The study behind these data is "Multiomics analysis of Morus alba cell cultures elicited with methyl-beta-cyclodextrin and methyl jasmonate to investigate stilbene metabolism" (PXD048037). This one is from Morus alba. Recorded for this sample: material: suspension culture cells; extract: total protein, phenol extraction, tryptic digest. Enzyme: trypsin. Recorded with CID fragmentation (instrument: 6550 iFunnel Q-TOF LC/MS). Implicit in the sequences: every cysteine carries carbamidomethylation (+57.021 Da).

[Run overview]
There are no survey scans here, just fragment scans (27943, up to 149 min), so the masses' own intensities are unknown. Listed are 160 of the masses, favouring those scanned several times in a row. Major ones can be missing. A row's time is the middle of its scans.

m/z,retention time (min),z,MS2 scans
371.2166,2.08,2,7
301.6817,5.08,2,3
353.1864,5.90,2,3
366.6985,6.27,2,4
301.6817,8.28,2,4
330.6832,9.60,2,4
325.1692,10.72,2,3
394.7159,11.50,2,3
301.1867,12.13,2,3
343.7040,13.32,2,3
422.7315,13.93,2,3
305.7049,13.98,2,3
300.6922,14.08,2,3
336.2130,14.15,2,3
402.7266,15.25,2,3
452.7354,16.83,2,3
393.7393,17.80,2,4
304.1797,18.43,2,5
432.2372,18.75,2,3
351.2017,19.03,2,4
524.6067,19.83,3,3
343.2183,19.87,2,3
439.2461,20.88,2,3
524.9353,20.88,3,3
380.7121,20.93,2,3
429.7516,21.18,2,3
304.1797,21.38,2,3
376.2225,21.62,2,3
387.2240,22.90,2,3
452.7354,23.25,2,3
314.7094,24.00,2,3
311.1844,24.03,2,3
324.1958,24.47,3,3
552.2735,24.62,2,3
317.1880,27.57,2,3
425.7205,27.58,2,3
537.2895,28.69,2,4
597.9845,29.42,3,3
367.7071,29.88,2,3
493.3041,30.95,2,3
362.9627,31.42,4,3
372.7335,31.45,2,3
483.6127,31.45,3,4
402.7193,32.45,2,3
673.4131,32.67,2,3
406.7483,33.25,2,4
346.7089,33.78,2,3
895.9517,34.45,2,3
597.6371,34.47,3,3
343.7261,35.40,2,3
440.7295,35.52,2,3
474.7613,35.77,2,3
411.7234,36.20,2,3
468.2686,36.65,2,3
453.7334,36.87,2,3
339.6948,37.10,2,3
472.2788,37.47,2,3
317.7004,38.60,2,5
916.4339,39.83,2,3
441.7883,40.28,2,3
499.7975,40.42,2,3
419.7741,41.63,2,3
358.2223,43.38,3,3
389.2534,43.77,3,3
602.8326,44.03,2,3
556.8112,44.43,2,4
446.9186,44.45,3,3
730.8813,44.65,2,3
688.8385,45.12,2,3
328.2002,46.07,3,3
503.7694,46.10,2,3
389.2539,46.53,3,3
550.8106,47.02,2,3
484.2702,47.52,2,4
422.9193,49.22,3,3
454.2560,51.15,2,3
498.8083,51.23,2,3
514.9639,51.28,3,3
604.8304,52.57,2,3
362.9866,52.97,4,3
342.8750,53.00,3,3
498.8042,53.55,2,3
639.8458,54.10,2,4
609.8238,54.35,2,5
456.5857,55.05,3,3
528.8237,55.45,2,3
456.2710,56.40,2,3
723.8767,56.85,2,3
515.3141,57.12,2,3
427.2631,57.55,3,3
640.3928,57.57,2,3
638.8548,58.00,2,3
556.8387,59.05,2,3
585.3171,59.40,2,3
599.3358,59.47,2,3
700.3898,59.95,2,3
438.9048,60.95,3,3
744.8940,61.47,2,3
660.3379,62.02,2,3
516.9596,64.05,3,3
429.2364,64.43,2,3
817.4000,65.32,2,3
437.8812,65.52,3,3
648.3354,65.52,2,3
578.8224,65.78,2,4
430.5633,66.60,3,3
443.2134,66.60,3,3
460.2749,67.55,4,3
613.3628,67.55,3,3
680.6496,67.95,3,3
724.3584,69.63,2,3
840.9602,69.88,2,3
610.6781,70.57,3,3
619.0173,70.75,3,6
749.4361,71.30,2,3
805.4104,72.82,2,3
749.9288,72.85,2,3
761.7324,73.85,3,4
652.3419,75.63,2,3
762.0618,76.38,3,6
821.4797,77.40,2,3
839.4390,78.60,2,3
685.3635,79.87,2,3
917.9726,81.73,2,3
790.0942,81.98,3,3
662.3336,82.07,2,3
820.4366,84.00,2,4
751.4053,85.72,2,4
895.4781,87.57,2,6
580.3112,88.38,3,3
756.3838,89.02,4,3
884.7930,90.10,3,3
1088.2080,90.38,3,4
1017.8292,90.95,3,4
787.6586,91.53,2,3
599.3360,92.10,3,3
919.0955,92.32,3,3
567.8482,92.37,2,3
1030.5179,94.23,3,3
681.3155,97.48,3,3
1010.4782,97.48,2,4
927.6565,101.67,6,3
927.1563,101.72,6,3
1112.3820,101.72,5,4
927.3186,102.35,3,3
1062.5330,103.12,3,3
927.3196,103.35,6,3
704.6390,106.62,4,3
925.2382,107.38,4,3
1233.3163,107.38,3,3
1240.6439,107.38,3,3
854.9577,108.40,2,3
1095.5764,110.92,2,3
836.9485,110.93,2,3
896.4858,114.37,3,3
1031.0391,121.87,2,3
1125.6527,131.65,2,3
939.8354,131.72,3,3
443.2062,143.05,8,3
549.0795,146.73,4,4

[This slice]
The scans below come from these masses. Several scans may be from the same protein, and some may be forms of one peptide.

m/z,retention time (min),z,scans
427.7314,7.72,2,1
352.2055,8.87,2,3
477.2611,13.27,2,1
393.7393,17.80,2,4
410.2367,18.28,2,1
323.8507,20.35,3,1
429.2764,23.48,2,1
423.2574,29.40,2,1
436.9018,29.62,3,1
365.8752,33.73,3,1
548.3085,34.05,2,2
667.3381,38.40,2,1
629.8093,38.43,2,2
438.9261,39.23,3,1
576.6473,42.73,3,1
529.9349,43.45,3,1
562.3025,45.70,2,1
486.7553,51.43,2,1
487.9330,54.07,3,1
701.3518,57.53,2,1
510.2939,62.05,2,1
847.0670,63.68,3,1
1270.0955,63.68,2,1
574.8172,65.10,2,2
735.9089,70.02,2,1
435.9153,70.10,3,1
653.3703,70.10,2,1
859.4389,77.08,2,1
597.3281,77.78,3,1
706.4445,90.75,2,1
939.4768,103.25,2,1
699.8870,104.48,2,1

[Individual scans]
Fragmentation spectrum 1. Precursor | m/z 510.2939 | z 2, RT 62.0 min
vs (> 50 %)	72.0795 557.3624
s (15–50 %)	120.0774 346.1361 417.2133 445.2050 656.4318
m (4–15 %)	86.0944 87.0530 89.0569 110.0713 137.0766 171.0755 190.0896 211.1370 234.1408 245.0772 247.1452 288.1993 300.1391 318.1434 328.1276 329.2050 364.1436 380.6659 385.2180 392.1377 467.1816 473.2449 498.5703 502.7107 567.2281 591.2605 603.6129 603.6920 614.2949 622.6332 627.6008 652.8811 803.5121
ID: ESFVPLLSK, probability 0.98
Protein: Acetylornithine deacetylase (L484_023277, W9SCS1, Morus notabilis)
Peaks accounted for: 72.0795 = V immonium | 86.0944 = L/I immonium | 120.0774 = F immonium | 234.1408 = y2 | 346.1361 = b3-H2O | 364.1436 = b3 | 445.2050 = b4-H2O | 557.3624 = y5 | 656.4318 = y6 | 803.5121 = y7

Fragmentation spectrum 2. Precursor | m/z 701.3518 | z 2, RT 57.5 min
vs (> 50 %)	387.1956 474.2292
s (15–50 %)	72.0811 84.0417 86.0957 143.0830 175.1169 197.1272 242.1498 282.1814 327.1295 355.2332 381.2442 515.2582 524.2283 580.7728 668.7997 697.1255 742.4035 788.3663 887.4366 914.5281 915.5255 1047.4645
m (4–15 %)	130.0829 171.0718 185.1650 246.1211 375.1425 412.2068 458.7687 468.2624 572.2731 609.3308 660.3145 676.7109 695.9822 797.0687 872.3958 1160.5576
ID: AAVLCVQWSPDR, probability 0.99
Protein: WD-40 repeat-containing protein MSI4 (L484_027277, W9QS57, Morus notabilis)
Peaks accounted for: 72.0811 = V immonium | 86.0957 = L/I immonium | 143.0830 = b2 | 175.1169 = y1 | 242.1498 = b3 | 355.2332 = b4 | 387.1956 = y3 | 474.2292 = y4 | 515.2582 = b5 | 524.2283 = y8 2+ | 572.2731 = y9-NH3 2+ | 580.7728 = y9 2+ | 660.3145 = y5 | 742.4035 = b7 | 788.3663 = y6 | 887.4366 = y7 | 1047.4645 = y8 | 1160.5576 = y9

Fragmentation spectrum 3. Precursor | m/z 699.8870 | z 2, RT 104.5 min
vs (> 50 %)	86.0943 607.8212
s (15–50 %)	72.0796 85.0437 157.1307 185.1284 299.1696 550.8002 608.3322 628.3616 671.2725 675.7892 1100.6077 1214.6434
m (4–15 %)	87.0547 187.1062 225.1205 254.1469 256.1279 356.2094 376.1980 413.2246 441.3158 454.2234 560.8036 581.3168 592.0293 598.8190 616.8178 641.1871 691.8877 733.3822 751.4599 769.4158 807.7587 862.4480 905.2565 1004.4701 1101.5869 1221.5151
ID: none found

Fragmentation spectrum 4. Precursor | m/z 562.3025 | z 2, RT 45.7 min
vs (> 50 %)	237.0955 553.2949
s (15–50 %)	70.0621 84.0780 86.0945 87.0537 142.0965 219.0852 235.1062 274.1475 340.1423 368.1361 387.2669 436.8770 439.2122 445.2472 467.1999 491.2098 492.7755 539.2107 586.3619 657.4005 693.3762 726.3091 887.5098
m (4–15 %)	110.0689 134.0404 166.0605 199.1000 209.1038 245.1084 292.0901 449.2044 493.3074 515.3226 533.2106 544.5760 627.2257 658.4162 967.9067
ID: [+27.9949]-HAMVAAGALVR, probability 0.85
Protein: Gamma carbonic anhydrase 1 (L484_026755, W9SCY1, Morus notabilis)
Peaks accounted for: 86.0945 = L/I immonium | 110.0689 = H immonium | 166.0605 = b1 | 209.1038 = a2 | 219.0852 = b2-H2O | 237.0955 = b2 | 340.1423 = a3 | 368.1361 = b3 | 387.2669 = y3 | 467.1999 = b4 | 515.3226 = y5 | 553.2949 = precursor-H2O 2+ | 586.3619 = y6 | 657.4005 = y7 | 887.5098 = y9

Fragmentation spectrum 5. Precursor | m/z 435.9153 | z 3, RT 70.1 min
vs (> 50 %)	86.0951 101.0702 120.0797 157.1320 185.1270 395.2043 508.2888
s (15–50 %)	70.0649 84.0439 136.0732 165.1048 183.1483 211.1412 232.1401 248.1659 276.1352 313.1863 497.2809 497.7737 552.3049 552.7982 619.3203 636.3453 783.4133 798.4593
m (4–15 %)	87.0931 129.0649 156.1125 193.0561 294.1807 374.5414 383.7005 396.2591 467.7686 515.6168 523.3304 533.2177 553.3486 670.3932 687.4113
ID: ALQPIFQIYGR, probability 0.99
Protein: 4-hydroxy-4-methyl-2-oxoglutarate aldolase (L484_015139, W9SHH1, Morus notabilis)
Peaks accounted for: 70.0649 = P immonium | 84.0439 = Q-NH3 immonium | 86.0951 = L/I immonium | 101.0702 = Q immonium | 120.0797 = F immonium | 136.0732 = Y immonium | 157.1320 = a2 | 185.1270 = b2 | 232.1401 = y2 | 276.1352 = internal FQ | 313.1863 = b3 | 374.5414 = y9 3+ | 383.7005 = y6-NH3 2+ | 395.2043 = y3 | 497.2809 = y8 2+ | 508.2888 = y4 | 523.3304 = b5 | 552.7982 = y9-NH3 2+ | 619.3203 = y5-NH3 | 636.3453 = y5 | 670.3932 = b6 | 783.4133 = y6 | 798.4593 = b7

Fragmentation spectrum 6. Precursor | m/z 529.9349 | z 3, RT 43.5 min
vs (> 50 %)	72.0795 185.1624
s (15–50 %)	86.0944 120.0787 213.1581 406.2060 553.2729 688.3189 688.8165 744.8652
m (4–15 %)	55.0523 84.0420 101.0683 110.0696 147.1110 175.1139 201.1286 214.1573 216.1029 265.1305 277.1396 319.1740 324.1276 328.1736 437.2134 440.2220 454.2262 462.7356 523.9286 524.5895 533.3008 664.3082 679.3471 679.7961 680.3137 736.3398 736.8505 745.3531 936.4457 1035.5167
ID: VLDAHIEEQFSSGR, probability 0.90
Protein: 40S ribosomal protein S8 (L484_009528, W9R491, Morus notabilis)
Peaks accounted for: 72.0795 = V immonium | 86.0944 = L/I immonium | 110.0696 = H immonium | 120.0787 = F immonium | 185.1624 = a2 | 213.1581 = b2 | 277.1396 = y5 2+ | 319.1740 = y3 | 406.2060 = y4 | 437.2134 = internal LDAH | 454.2262 = b8 2+ | 523.9286 = precursor-H2O 3+ | 553.2729 = y5 | 664.3082 = y6-NH3 | 679.7961 = y12-NH3 2+ | 688.3189 = y12 2+ | 688.8165 = y12 2+ 13C | 736.3398 = y13-NH3 2+ | 744.8652 = y13 2+ | 1035.5167 = b9

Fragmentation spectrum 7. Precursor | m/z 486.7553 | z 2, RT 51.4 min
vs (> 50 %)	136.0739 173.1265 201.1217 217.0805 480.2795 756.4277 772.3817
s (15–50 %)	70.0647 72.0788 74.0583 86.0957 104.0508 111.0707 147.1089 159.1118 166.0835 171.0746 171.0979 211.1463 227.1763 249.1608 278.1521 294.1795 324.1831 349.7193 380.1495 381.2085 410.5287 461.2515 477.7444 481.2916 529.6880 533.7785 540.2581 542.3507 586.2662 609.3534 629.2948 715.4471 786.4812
ID: TDYLVSFK, probability 0.99
Protein: DNA-damage-repair/toleration protein (L484_012628, W9SHL7, Morus notabilis)
Peaks accounted for: 72.0788 = V immonium | 74.0583 = a1 | 86.0957 = L/I immonium | 136.0739 = Y immonium | 217.0805 = b2 | 294.1795 = y2 | 380.1495 = b3 | 381.2085 = y3 | 477.7444 = precursor-H2O 2+ | 480.2795 = y4 | 756.4277 = y6

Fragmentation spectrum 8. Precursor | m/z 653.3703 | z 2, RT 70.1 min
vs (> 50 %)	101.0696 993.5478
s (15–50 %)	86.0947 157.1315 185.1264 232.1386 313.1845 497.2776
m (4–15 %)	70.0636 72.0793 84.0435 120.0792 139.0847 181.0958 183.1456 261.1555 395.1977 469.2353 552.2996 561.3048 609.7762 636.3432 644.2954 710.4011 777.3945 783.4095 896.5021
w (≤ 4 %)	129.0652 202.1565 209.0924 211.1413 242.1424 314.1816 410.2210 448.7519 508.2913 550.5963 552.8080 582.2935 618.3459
Same neutral mass as scan 5, in a different charge state and at about the same time. Shared peaks include that scan's b2, b3, y2, y3, y4, y5, y6 and y8 2+.
ID: ALQPIFQIYGR, probability 0.99
Protein: 4-hydroxy-4-methyl-2-oxoglutarate aldolase (L484_015139, W9SHH1, Morus notabilis)
Peaks accounted for: 70.0636 = P immonium | 84.0435 = Q-NH3 immonium | 86.0947 = L/I immonium | 101.0696 = Q immonium | 120.0792 = F immonium | 157.1315 = a2 | 185.1264 = b2 | 211.1413 = internal PI | 232.1386 = y2 | 313.1845 = b3 | 395.1977 = y3 | 448.7519 = y7 2+ | 497.2776 = y8 2+ | 508.2913 = y4 | 561.3048 = y9 2+ | 636.3432 = y5 | 783.4095 = y6 | 896.5021 = y7 | 993.5478 = y8

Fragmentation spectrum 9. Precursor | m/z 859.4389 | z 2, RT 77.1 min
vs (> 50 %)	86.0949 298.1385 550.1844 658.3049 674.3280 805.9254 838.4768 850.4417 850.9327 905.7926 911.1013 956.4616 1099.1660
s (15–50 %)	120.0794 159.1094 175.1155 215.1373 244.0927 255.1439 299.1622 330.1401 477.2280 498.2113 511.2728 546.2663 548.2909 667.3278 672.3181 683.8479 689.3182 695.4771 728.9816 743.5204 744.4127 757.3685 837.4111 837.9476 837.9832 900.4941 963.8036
ID: not identified

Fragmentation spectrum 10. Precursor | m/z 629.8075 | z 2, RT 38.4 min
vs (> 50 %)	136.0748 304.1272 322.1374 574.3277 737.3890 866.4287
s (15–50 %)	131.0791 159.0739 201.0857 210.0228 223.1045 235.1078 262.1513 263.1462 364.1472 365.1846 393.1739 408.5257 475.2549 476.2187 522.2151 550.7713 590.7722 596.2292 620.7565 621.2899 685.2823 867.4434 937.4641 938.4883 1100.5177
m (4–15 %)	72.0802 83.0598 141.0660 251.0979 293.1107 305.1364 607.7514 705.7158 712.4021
ID: ASYAEYVNVSR, probability 0.75
Peaks accounted for: 72.0802 = V immonium | 131.0791 = a2 | 136.0748 = Y immonium | 141.0660 = b2-H2O | 159.0739 = b2 | 201.0857 = internal AE | 235.1078 = internal YA | 262.1513 = y2 | 293.1107 = internal EY | 304.1272 = b3-H2O | 322.1374 = b3 | 364.1472 = internal YAE | 393.1739 = b4 | 475.2549 = y4 | 522.2151 = b5 | 550.7713 = y9 2+ | 574.3277 = y5 | 621.2899 = precursor-NH3 2+ | 685.2823 = b6 | 737.3890 = y6 | 866.4287 = y7 | 937.4641 = y8 | 1100.5177 = y9

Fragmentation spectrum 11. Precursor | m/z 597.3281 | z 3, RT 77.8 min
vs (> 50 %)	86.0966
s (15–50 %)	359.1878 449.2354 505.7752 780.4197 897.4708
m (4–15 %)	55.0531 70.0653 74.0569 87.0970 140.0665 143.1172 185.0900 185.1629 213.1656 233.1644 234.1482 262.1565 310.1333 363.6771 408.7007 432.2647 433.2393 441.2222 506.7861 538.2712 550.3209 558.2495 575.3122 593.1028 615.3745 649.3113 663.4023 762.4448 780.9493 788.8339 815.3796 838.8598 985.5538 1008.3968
ID: ETPPELILPDNVLPDK, probability 0.60
Protein: Gamma carbonic anhydrase 1 (L484_026755, W9SCY1, Morus notabilis), if the peptide is right
Peaks accounted for: 70.0653 = P immonium | 86.0966 = L/I immonium | 359.1878 = y3 | 449.2354 = y8 2+ | 505.7752 = y9 2+ | 550.3209 = internal PPELI | 649.3113 = b6-H2O | 663.4023 = internal PPELIL | 780.4197 = b7 | 897.4708 = y8

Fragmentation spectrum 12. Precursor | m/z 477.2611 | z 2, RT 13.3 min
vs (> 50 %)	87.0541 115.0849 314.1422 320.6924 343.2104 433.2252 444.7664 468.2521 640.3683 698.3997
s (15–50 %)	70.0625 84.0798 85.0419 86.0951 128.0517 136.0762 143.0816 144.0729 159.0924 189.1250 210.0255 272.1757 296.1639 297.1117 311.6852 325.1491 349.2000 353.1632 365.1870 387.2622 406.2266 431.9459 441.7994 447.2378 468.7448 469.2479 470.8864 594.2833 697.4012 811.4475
ID: AANGPTVAPR, probability 0.98
Protein: WD-40 repeat-containing protein MSI4 (L484_027277, W9QS57, Morus notabilis)
Peaks accounted for: 70.0625 = P immonium | 87.0541 = N immonium | 115.0849 = a2 | 143.0816 = b2 | 272.1757 = y2 | 311.6852 = y6-H2O 2+ | 314.1422 = b4 | 320.6924 = y6 2+ | 343.2104 = y3 | 349.2000 = y7 2+ | 406.2266 = y8 2+ | 433.2252 = y9-NH3 2+ | 468.2521 = precursor-H2O 2+ | 468.7448 = precursor-NH3 2+ | 469.2479 = precursor-NH3 2+ 13C | 594.2833 = b7-NH3 | 640.3683 = y6 | 697.4012 = y7 | 811.4475 = y8

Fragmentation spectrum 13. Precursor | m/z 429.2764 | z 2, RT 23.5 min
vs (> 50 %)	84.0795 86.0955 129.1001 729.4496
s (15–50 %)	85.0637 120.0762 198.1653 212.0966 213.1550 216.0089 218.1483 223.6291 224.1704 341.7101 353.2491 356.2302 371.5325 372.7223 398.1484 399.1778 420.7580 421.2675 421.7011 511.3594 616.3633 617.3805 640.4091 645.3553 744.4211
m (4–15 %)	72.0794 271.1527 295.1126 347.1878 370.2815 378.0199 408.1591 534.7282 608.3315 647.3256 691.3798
ID: KIGVLEAK, probability 0.98
Protein: Peroxisomal and mitochondrial division factor 2 (L484_021397, W9RHF1, Morus notabilis)
Peaks accounted for: 72.0794 = V immonium | 84.0795 = K-NH3 immonium | 86.0955 = L/I immonium | 218.1483 = y2 | 347.1878 = y3 | 356.2302 = b7 2+ | 420.7580 = precursor-NH3 2+ | 511.3594 = b5 | 616.3633 = y6 | 640.4091 = b6 | 729.4496 = y7

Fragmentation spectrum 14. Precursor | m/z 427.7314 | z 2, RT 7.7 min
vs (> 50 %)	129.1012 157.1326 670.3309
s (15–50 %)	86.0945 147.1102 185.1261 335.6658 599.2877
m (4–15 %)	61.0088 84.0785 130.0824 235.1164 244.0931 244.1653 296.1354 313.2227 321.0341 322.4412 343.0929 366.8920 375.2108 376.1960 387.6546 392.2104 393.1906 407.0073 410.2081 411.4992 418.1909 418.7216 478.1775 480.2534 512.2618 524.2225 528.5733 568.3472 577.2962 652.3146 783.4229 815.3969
ID: ALASHPMK, probability 0.99
Protein: 4-hydroxy-4-methyl-2-oxoglutarate aldolase (L484_015139, W9SHH1, Morus notabilis)
Peaks accounted for: 86.0945 = L/I immonium | 129.1012 = y1-H2O | 147.1102 = y1 | 157.1326 = a2 | 185.1261 = b2 | 235.1164 = internal HP | 296.1354 = internal ASH | 335.6658 = y6 2+ | 375.2108 = y3 | 392.2104 = y7 2+ | 418.7216 = precursor-H2O 2+ | 480.2534 = b5 | 512.2618 = y4 | 577.2962 = b6 | 599.2877 = y5 | 652.3146 = y6-H2O | 670.3309 = y6 | 783.4229 = y7

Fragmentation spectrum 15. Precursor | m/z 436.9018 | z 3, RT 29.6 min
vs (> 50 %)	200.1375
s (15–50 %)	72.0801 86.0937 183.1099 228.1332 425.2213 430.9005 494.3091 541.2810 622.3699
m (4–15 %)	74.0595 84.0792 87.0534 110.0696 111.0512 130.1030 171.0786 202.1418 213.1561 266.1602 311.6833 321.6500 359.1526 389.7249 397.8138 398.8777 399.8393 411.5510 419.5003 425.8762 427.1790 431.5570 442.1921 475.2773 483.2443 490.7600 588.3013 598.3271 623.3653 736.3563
ID: NLTSDGVGAPIHK, probability 0.99
Protein: WD-40 repeat-containing protein MSI4 (L484_027277, W9QS57, Morus notabilis)
Peaks accounted for: 72.0801 = V immonium | 74.0595 = y1 2+ | 84.0792 = K-NH3 immonium | 86.0937 = L/I immonium | 87.0534 = a1 | 110.0696 = H immonium | 200.1375 = a2 | 228.1332 = b2 | 266.1602 = y2-H2O | 311.6833 = y6 2+ | 359.1526 = internal SDGV | 389.7249 = y8 2+ | 430.9005 = precursor-H2O 3+ | 490.7600 = y10 2+ | 494.3091 = y4 | 541.2810 = y11 2+ | 622.3699 = y6

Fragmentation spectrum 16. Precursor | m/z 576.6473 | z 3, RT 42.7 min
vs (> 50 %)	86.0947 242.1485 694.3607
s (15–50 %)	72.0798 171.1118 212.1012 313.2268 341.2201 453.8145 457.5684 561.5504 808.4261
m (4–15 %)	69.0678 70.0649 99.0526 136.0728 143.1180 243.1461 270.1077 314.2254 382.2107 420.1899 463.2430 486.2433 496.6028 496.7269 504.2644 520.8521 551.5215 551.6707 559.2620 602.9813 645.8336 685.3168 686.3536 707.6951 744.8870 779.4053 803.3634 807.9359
ID: IGAVPNGLSTDSDVVKR, probability 0.90
Protein: Endoplasmin homolog (L484_021880, W9SBY5, Morus notabilis)
Peaks accounted for: 70.0649 = P immonium | 72.0798 = V immonium | 86.0947 = L/I immonium | 143.1180 = a2 | 171.1118 = b2 | 212.1012 = internal PN | 242.1485 = b3 | 341.2201 = b4 | 645.8336 = y12 2+ | 694.3607 = y13 2+ | 779.4053 = y15 2+

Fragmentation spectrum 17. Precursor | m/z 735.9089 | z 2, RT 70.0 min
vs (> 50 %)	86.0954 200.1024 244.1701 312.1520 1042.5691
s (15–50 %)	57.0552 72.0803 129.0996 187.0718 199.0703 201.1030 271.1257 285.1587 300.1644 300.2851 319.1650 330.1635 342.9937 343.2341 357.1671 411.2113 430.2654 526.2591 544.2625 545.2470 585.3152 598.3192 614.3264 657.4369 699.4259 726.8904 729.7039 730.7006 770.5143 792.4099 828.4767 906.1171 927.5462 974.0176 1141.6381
ID: ESIVDVEGIVSVPK, probability 0.99
Protein: aspartate--tRNA ligase (L484_014913, W9R9R3, Morus notabilis)
Peaks accounted for: 72.0803 = V immonium | 86.0954 = L/I immonium | 187.0718 = internal EG | 199.0703 = b2-H2O | 244.1701 = y2 | 312.1520 = b3-H2O | 330.1635 = b3 | 343.2341 = y3 | 430.2654 = y4 | 526.2591 = b5-H2O | 544.2625 = b5 | 699.4259 = y7 | 726.8904 = precursor-H2O 2+ | 828.4767 = y8 | 927.5462 = y9 | 1042.5691 = y10 | 1141.6381 = y11

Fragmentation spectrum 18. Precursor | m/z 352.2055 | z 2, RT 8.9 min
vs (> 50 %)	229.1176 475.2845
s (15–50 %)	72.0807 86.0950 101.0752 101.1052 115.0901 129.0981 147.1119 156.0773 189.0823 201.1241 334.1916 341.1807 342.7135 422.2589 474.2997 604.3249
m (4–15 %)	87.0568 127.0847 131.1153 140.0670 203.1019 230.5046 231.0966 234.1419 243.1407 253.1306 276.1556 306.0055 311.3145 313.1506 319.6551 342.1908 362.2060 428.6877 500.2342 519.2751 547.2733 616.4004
ID: VELSAGK, probability 0.55
Protein: Uncharacterized protein (L484_010403, W9SNS0, Morus notabilis), if the peptide is right
Peaks accounted for: 72.0807 = V immonium | 86.0950 = L/I immonium | 101.1052 = K immonium | 147.1119 = y1 | 201.1241 = a2 | 229.1176 = b2 | 362.2060 = y4 | 475.2845 = y5 | 604.3249 = y6

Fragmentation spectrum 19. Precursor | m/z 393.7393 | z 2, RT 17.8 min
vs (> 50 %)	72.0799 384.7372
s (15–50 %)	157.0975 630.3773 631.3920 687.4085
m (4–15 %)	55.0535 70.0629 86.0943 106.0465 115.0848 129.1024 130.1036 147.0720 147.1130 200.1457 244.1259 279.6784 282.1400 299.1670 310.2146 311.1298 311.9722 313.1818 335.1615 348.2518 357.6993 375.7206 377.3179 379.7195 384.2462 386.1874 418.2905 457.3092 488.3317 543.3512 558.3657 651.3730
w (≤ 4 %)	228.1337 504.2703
ID: VGSSPVIK, probability 0.90
Protein: WD-40 repeat-containing protein MSI4 (L484_027277, W9QS57, Morus notabilis)
Peaks accounted for: 70.0629 = P immonium | 72.0799 = V immonium | 86.0943 = L/I immonium | 129.1024 = a2 | 147.1130 = y1 | 157.0975 = b2 | 244.1259 = b3 | 310.2146 = internal PVI | 384.7372 = precursor-H2O 2+ | 543.3512 = y5 | 630.3773 = y6 | 687.4085 = y7

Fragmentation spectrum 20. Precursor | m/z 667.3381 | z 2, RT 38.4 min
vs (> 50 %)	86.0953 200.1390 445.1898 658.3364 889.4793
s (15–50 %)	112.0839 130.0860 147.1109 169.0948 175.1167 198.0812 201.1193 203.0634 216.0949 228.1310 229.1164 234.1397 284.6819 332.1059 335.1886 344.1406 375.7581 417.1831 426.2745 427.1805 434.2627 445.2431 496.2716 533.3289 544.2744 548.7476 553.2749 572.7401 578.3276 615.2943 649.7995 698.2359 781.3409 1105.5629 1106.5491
ID: LDDTPCVVVTSK, probability 0.99
Protein: Endoplasmin homolog (L484_021880, W9SBY5, Morus notabilis)
Peaks accounted for: 86.0953 = L/I immonium | 130.0860 = y1-NH3 | 147.1109 = y1 | 201.1193 = a2 | 229.1164 = b2 | 234.1397 = y2 | 332.1059 = internal DDT | 335.1886 = y3 | 344.1406 = b3 | 427.1805 = b4-H2O | 434.2627 = y4 | 445.1898 = b4 | 445.2431 = y8 2+ | 533.3289 = y5 | 544.2744 = y10-H2O 2+ | 553.2749 = y10 2+ | 658.3364 = precursor-H2O 2+ | 889.4793 = y8 | 1105.5629 = y10

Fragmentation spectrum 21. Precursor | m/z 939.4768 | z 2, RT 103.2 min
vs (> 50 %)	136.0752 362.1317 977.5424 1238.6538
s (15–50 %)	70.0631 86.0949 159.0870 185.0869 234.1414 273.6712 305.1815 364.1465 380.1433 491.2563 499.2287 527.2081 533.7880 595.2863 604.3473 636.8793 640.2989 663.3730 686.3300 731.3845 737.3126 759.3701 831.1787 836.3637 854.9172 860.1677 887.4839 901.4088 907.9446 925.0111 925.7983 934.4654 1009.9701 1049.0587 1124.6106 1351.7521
ID: YSEFINFPIYLWASK, probability 0.99
Protein: Endoplasmin homolog (L484_021880, W9SBY5, Morus notabilis)
Peaks accounted for: 70.0631 = P immonium | 86.0949 = L/I immonium | 136.0752 = Y immonium | 234.1414 = y2 | 305.1815 = y3 | 362.1317 = b3-H2O | 364.1465 = internal SEF | 380.1433 = b3 | 491.2563 = y4 | 527.2081 = b4 | 604.3473 = y5 | 640.2989 = b5 | 737.3126 = b6-NH3 | 901.4088 = b7 | 977.5424 = y8 | 1124.6106 = y9 | 1238.6538 = y10 | 1351.7521 = y11

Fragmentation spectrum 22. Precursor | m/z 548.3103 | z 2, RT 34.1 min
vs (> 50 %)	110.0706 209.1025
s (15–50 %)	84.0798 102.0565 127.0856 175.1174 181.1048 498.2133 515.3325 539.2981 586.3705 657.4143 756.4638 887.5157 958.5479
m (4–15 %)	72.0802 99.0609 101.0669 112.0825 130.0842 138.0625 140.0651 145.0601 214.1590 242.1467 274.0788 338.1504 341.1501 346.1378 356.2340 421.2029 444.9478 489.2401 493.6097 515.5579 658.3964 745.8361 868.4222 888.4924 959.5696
Compared with scan 4, this peptide measures about 27.98 Da lighter. Shared peaks include that scan's y5, y6, y7 and y9.
ID: HAMVAAGALVR, probability 0.99
Protein: Gamma carbonic anhydrase 1 (L484_026755, W9SCY1, Morus notabilis)
Peaks accounted for: 72.0802 = V immonium | 110.0706 = H immonium | 175.1174 = y1 | 181.1048 = a2 | 209.1025 = b2 | 421.2029 = b4-H2O | 515.3325 = y5 | 539.2981 = precursor-H2O 2+ | 586.3705 = y6 | 657.4143 = y7 | 756.4638 = y8 | 887.5157 = y9 | 958.5479 = y10

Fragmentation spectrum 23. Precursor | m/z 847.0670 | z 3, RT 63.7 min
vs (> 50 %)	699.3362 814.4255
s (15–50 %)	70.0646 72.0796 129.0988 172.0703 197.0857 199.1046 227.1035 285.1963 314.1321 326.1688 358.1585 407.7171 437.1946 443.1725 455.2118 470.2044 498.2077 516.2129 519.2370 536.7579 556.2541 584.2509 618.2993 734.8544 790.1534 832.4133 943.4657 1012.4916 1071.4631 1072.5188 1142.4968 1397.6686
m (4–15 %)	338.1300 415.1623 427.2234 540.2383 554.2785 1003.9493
ID: GNWGTPTDEIAPEVEEPVVENEK, probability 0.90
Protein: Hyaluronan/mRNA-binding protein domain-containing protein (L484_024026, W9RPW5, Morus notabilis)
Peaks accounted for: 70.0646 = P immonium | 72.0796 = V immonium | 172.0703 = b2 | 199.1046 = internal TP | 314.1321 = internal PTD | 326.1688 = internal PEV | 358.1585 = internal DEI | 407.7171 = y7 2+ | 415.1623 = b4 | 443.1725 = internal PTDE | 455.2118 = internal PEVE | 498.2077 = b5-H2O | 516.2129 = b5 | 519.2370 = y4 | 536.7579 = y9 2+ | 556.2541 = internal PTDEI | 584.2509 = internal PEVEE | 618.2993 = y5 | 699.3362 = y12 2+ | 734.8544 = y13 2+ | 814.4255 = y7 | 943.4657 = y8 | 1012.4916 = y18 2+ | 1071.4631 = b10 | 1072.5188 = y9 | 1142.4968 = b11 | 1397.6686 = y12

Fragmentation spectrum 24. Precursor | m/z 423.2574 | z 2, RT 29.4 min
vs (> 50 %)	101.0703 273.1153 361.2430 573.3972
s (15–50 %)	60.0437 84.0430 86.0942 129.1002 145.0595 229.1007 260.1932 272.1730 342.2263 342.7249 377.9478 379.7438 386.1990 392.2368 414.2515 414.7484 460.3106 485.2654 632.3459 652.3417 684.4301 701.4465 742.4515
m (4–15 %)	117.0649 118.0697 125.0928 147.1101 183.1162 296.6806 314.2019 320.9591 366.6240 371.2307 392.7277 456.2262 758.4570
ID: SGQIVTLK, probability 0.99
Protein: 4-hydroxy-4-methyl-2-oxoglutarate aldolase (L484_015139, W9SHH1, Morus notabilis)
Peaks accounted for: 60.0437 = a1 | 84.0430 = Q-NH3 immonium | 86.0942 = L/I immonium | 101.0703 = Q immonium | 117.0649 = a2 | 129.1002 = y1-H2O | 145.0595 = b2 | 147.1101 = y1 | 260.1932 = y2 | 273.1153 = b3 | 314.2019 = internal IVT | 342.2263 = y6-H2O 2+ | 361.2430 = y3 | 371.2307 = y7-NH3 2+ | 379.7438 = y7 2+ | 386.1990 = b4 | 414.2515 = precursor-H2O 2+ | 414.7484 = precursor-NH3 2+ | 460.3106 = y4 | 485.2654 = b5 | 573.3972 = y5 | 684.4301 = y6-NH3 | 701.4465 = y6 | 758.4570 = y7

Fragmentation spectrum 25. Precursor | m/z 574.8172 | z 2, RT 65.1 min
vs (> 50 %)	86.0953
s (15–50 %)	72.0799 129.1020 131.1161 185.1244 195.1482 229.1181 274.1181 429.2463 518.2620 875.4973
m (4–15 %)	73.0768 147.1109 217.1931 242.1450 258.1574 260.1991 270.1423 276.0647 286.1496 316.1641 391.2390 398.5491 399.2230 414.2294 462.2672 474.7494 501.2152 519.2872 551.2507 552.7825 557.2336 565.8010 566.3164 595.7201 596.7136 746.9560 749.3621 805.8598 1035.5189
ID: LCSNVLAMIK, probability 0.90
Protein: Pectinesterase (L484_017990, W9R269, Morus notabilis)
Peaks accounted for: 72.0799 = V immonium | 86.0953 = L/I immonium | 129.1020 = y1-H2O | 147.1109 = y1 | 185.1244 = internal LA | 274.1181 = b2 | 316.1641 = internal LAM | 391.2390 = y3 | 414.2294 = internal SNVL | 429.2463 = y8-H2O 2+ | 462.2672 = y4 | 518.2620 = y9 2+ | 557.2336 = b5-NH3 | 565.8010 = precursor-H2O 2+ | 875.4973 = y8 | 1035.5189 = y9

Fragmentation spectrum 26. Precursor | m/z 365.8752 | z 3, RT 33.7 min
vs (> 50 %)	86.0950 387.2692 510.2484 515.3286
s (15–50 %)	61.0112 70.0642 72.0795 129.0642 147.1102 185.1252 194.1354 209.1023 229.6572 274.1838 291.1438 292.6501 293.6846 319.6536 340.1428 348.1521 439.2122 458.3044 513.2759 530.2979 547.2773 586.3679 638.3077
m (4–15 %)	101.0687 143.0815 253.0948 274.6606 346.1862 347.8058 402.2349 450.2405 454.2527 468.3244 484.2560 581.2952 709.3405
The same neutral mass as scan 22, in a different charge state and at about the same time. Recurring here: that scan's b2, y5 and y6.
ID: HAMVAAGALVR, probability 0.99
Protein: Gamma carbonic anhydrase 1 (L484_026755, W9SCY1, Morus notabilis)
Peaks accounted for: 72.0795 = V immonium | 86.0950 = L/I immonium | 129.0642 = internal AG | 143.0815 = internal AA | 209.1023 = b2 | 229.6572 = y4 2+ | 274.1838 = y2 | 291.1438 = b6 2+ | 293.6846 = y6 2+ | 319.6536 = b7 2+ | 340.1428 = b3 | 387.2692 = y3 | 439.2122 = b4 | 458.3044 = y4 | 510.2484 = b5 | 515.3286 = y5 | 581.2952 = b6 | 586.3679 = y6 | 638.3077 = b7 | 709.3405 = b8

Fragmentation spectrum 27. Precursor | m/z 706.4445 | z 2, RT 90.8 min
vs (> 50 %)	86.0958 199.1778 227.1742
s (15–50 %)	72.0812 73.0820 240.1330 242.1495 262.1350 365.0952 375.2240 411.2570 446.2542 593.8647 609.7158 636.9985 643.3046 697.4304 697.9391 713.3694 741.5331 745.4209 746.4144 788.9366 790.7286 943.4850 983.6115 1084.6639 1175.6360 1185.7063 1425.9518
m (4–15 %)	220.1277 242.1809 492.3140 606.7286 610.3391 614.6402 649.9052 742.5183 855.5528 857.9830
ID: LLTTQNLIALALK, probability 0.99
Protein: Protein EXORDIUM-like 2 (L484_012733, W9RFX2, Morus notabilis)
Peaks accounted for: 86.0958 = L/I immonium | 199.1778 = a2 | 227.1742 = b2 | 411.2570 = b4-H2O | 492.3140 = y9 2+ | 649.9052 = y12 2+ | 697.4304 = precursor-H2O 2+ | 697.9391 = precursor-NH3 2+ | 741.5331 = y7 | 855.5528 = y8 | 983.6115 = y9 | 1084.6639 = y10 | 1185.7063 = y11

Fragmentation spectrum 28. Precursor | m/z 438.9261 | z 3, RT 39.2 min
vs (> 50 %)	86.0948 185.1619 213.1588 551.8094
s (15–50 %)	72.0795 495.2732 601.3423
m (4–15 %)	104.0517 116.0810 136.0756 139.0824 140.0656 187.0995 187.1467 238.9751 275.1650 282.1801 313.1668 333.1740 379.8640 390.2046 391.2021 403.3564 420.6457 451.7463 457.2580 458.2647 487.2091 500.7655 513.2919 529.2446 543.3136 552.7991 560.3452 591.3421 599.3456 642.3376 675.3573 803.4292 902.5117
ID: IVISVQDKDGLK, probability 0.99
Protein: Rad60/SUMO-like domain-containing protein (L484_017340, W9RRP1, Morus notabilis)
Peaks accounted for: 72.0795 = V immonium | 86.0948 = L/I immonium | 185.1619 = a2 | 213.1588 = b2 | 451.7463 = y8 2+ | 495.2732 = y9 2+ | 543.3136 = y5-NH3 | 551.8094 = y10 2+ | 560.3452 = y5 | 601.3423 = y11 2+ | 675.3573 = y6 | 803.4292 = y7 | 902.5117 = y8

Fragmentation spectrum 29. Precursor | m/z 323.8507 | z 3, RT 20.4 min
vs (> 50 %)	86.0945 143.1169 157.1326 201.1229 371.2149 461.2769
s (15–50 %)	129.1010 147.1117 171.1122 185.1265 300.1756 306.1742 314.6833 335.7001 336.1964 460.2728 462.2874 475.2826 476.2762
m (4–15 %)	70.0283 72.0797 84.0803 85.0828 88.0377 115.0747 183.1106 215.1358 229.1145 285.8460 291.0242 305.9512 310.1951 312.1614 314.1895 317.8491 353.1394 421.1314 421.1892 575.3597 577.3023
ID: DLAAHTTLK, probability 0.99
Protein: Protein CWC15-A-like protein (L484_020202, W9RXX8, Morus notabilis)
Peaks accounted for: 84.0803 = K-NH3 immonium | 86.0945 = L/I immonium | 88.0377 = a1 | 129.1010 = y1-H2O | 147.1117 = y1 | 201.1229 = a2 | 229.1145 = b2 | 300.1756 = y5 2+ | 317.8491 = precursor-H2O 3+ | 335.7001 = y6 2+ | 371.2149 = y7 2+ | 462.2874 = y4

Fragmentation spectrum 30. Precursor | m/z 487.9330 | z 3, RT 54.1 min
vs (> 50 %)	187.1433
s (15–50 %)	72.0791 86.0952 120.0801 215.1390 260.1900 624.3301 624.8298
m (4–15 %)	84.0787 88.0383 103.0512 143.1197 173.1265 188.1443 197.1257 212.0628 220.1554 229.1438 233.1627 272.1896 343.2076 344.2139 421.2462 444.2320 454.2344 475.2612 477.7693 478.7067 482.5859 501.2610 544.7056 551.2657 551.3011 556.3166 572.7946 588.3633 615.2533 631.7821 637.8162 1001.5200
ID: TLFVNNVHFAATK, probability 0.90
Protein: Polyadenylate-binding protein 2 (L484_000816, W9T2I8, Morus notabilis)
Peaks accounted for: 72.0791 = V immonium | 86.0952 = L/I immonium | 120.0801 = F immonium | 187.1433 = a2 | 188.1443 = a2 13C | 197.1257 = b2-H2O | 215.1390 = b2 | 501.2610 = y9 2+ | 624.3301 = y11 2+ | 624.8298 = y11 2+ 13C | 1001.5200 = y9

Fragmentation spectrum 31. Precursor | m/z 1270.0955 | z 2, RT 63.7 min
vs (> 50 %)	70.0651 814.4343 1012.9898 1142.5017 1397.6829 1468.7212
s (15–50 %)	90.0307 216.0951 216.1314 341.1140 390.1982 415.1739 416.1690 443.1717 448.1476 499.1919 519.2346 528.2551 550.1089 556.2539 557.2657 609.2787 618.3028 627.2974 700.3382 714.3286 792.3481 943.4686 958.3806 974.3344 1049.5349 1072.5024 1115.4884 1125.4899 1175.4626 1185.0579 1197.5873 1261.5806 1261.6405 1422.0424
Same neutral mass as scan 23, in a different charge state and at about the same time. Shared peaks include that scan's b11, y4, y5, y7, y8, y9 and y12.
ID: GNWGTPTDEIAPEVEEPVVENEK, probability 0.99
Protein: Hyaluronan/mRNA-binding protein domain-containing protein (L484_024026, W9RPW5, Morus notabilis)
Peaks accounted for: 70.0651 = P immonium | 390.1982 = y3 | 415.1739 = b4 | 499.1919 = b5-NH3 | 519.2346 = y4 | 618.3028 = y5 | 627.2974 = internal PTDEIA | 700.3382 = y6-NH3 | 714.3286 = b7 | 814.4343 = y7 | 943.4686 = y8 | 958.3806 = b9 | 1072.5024 = y9 | 1125.4899 = b11-NH3 | 1142.5017 = b11 | 1261.5806 = precursor-NH3 2+ | 1397.6829 = y12 | 1468.7212 = y13

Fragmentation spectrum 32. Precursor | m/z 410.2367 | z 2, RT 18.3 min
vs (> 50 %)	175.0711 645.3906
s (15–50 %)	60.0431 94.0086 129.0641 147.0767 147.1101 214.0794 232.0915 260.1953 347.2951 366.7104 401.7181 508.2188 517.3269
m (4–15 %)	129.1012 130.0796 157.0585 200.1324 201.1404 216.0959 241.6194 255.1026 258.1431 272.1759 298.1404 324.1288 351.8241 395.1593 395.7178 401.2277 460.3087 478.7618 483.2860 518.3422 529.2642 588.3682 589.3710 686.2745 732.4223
ID: SSGAGSIIK, probability 0.90
Protein: WD-40 repeat-containing protein MSI4 (L484_027277, W9QS57, Morus notabilis)
Peaks accounted for: 60.0431 = a1 | 129.0641 = internal GA | 129.1012 = y1-H2O | 147.0767 = a2 | 147.1101 = y1 | 157.0585 = b2-H2O | 175.0711 = b2 | 214.0794 = b3-H2O | 216.0959 = internal SGA | 232.0915 = b3 | 258.1431 = internal GSI | 260.1953 = y2 | 366.7104 = y8 2+ | 401.2277 = precursor-H2O 2+ | 401.7181 = precursor-NH3 2+ | 460.3087 = y4 | 517.3269 = y5 | 588.3682 = y6 | 645.3906 = y7 | 732.4223 = y8

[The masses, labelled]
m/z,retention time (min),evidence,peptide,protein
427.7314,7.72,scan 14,ALASHPMK,4-hydroxy-4-methyl-2-oxoglutarate aldolase (W9SHH1)
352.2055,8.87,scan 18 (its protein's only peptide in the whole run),VELSAGK (uncertain),"Uncharacterized protein (W9SNS0), if the peptide is right (rests on one peptide)"
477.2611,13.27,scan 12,AANGPTVAPR,WD-40 repeat-containing protein MSI4 (W9QS57)
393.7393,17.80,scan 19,VGSSPVIK,WD-40 repeat-containing protein MSI4 (W9QS57)
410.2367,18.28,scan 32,SSGAGSIIK,WD-40 repeat-containing protein MSI4 (W9QS57)
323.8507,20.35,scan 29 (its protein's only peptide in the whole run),DLAAHTTLK,Protein CWC15-A-like protein (W9RXX8) (rests on one peptide)
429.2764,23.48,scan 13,KIGVLEAK,Peroxisomal and mitochondrial division factor 2 (W9RHF1)
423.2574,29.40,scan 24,SGQIVTLK,4-hydroxy-4-methyl-2-oxoglutarate aldolase (W9SHH1)
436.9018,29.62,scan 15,NLTSDGVGAPIHK,WD-40 repeat-containing protein MSI4 (W9QS57)
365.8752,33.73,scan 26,HAMVAAGALVR,Gamma carbonic anhydrase 1 (W9SCY1)
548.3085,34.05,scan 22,HAMVAAGALVR,Gamma carbonic anhydrase 1 (W9SCY1)
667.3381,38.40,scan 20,LDDTPCVVVTSK,Endoplasmin homolog (W9SBY5)
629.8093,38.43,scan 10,ASYAEYVNVSR (uncertain),-
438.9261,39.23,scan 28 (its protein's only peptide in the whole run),IVISVQDKDGLK,Rad60/SUMO-like domain-containing protein (W9RRP1) (rests on one peptide)
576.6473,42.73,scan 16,IGAVPNGLSTDSDVVKR,Endoplasmin homolog (W9SBY5)
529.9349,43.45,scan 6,VLDAHIEEQFSSGR,40S ribosomal protein S8 (W9R491)
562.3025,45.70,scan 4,[+27.9949]-HAMVAAGALVR,Gamma carbonic anhydrase 1 (W9SCY1)
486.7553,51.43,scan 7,TDYLVSFK,DNA-damage-repair/toleration protein (W9SHL7)
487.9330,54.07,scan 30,TLFVNNVHFAATK,Polyadenylate-binding protein 2 (W9T2I8)
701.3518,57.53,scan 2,AAVLCVQWSPDR,WD-40 repeat-containing protein MSI4 (W9QS57)
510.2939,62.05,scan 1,ESFVPLLSK,Acetylornithine deacetylase (W9SCS1)
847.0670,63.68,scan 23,GNWGTPTDEIAPEVEEPVVENEK,Hyaluronan/mRNA-binding protein domain-containing protein (W9RPW5)
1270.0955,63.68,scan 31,GNWGTPTDEIAPEVEEPVVENEK,Hyaluronan/mRNA-binding protein domain-containing protein (W9RPW5)
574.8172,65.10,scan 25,LCSNVLAMIK,Pectinesterase (W9R269)
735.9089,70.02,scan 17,ESIVDVEGIVSVPK,aspartate--tRNA ligase (W9R9R3)
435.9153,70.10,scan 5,ALQPIFQIYGR,4-hydroxy-4-methyl-2-oxoglutarate aldolase (W9SHH1)
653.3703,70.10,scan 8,ALQPIFQIYGR,4-hydroxy-4-methyl-2-oxoglutarate aldolase (W9SHH1)
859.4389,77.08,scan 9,unassigned,-
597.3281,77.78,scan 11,ETPPELILPDNVLPDK (uncertain),"Gamma carbonic anhydrase 1 (W9SCY1), if the peptide is right"
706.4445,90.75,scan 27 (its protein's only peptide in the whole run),LLTTQNLIALALK,Protein EXORDIUM-like 2 (W9RFX2) (rests on one peptide)
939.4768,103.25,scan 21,YSEFINFPIYLWASK,Endoplasmin homolog (W9SBY5)
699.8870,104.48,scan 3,unassigned,-

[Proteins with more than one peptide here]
- Scans 2, 12, 15, 19 and 32: 5 peptides of WD-40 repeat-containing protein MSI4 (L484_027277, W9QS57, Morus notabilis). These scans cover residues 276-284, 295-304, 343-350, 388-400 and 406-417 of its 527 residues.
- Scans 5, 8, 14 and 24: 3 peptides of 4-hydroxy-4-methyl-2-oxoglutarate aldolase (L484_015139, W9SHH1, Morus notabilis). These scans cover residues 24-34, 39-46 and 117-124 of its 166 residues.
- Scans 16, 20 and 21: 3 peptides of Endoplasmin homolog (L484_021880, W9SBY5, Morus notabilis). These scans cover residues 47-63, 273-287 and 665-676 of its 1004 residues.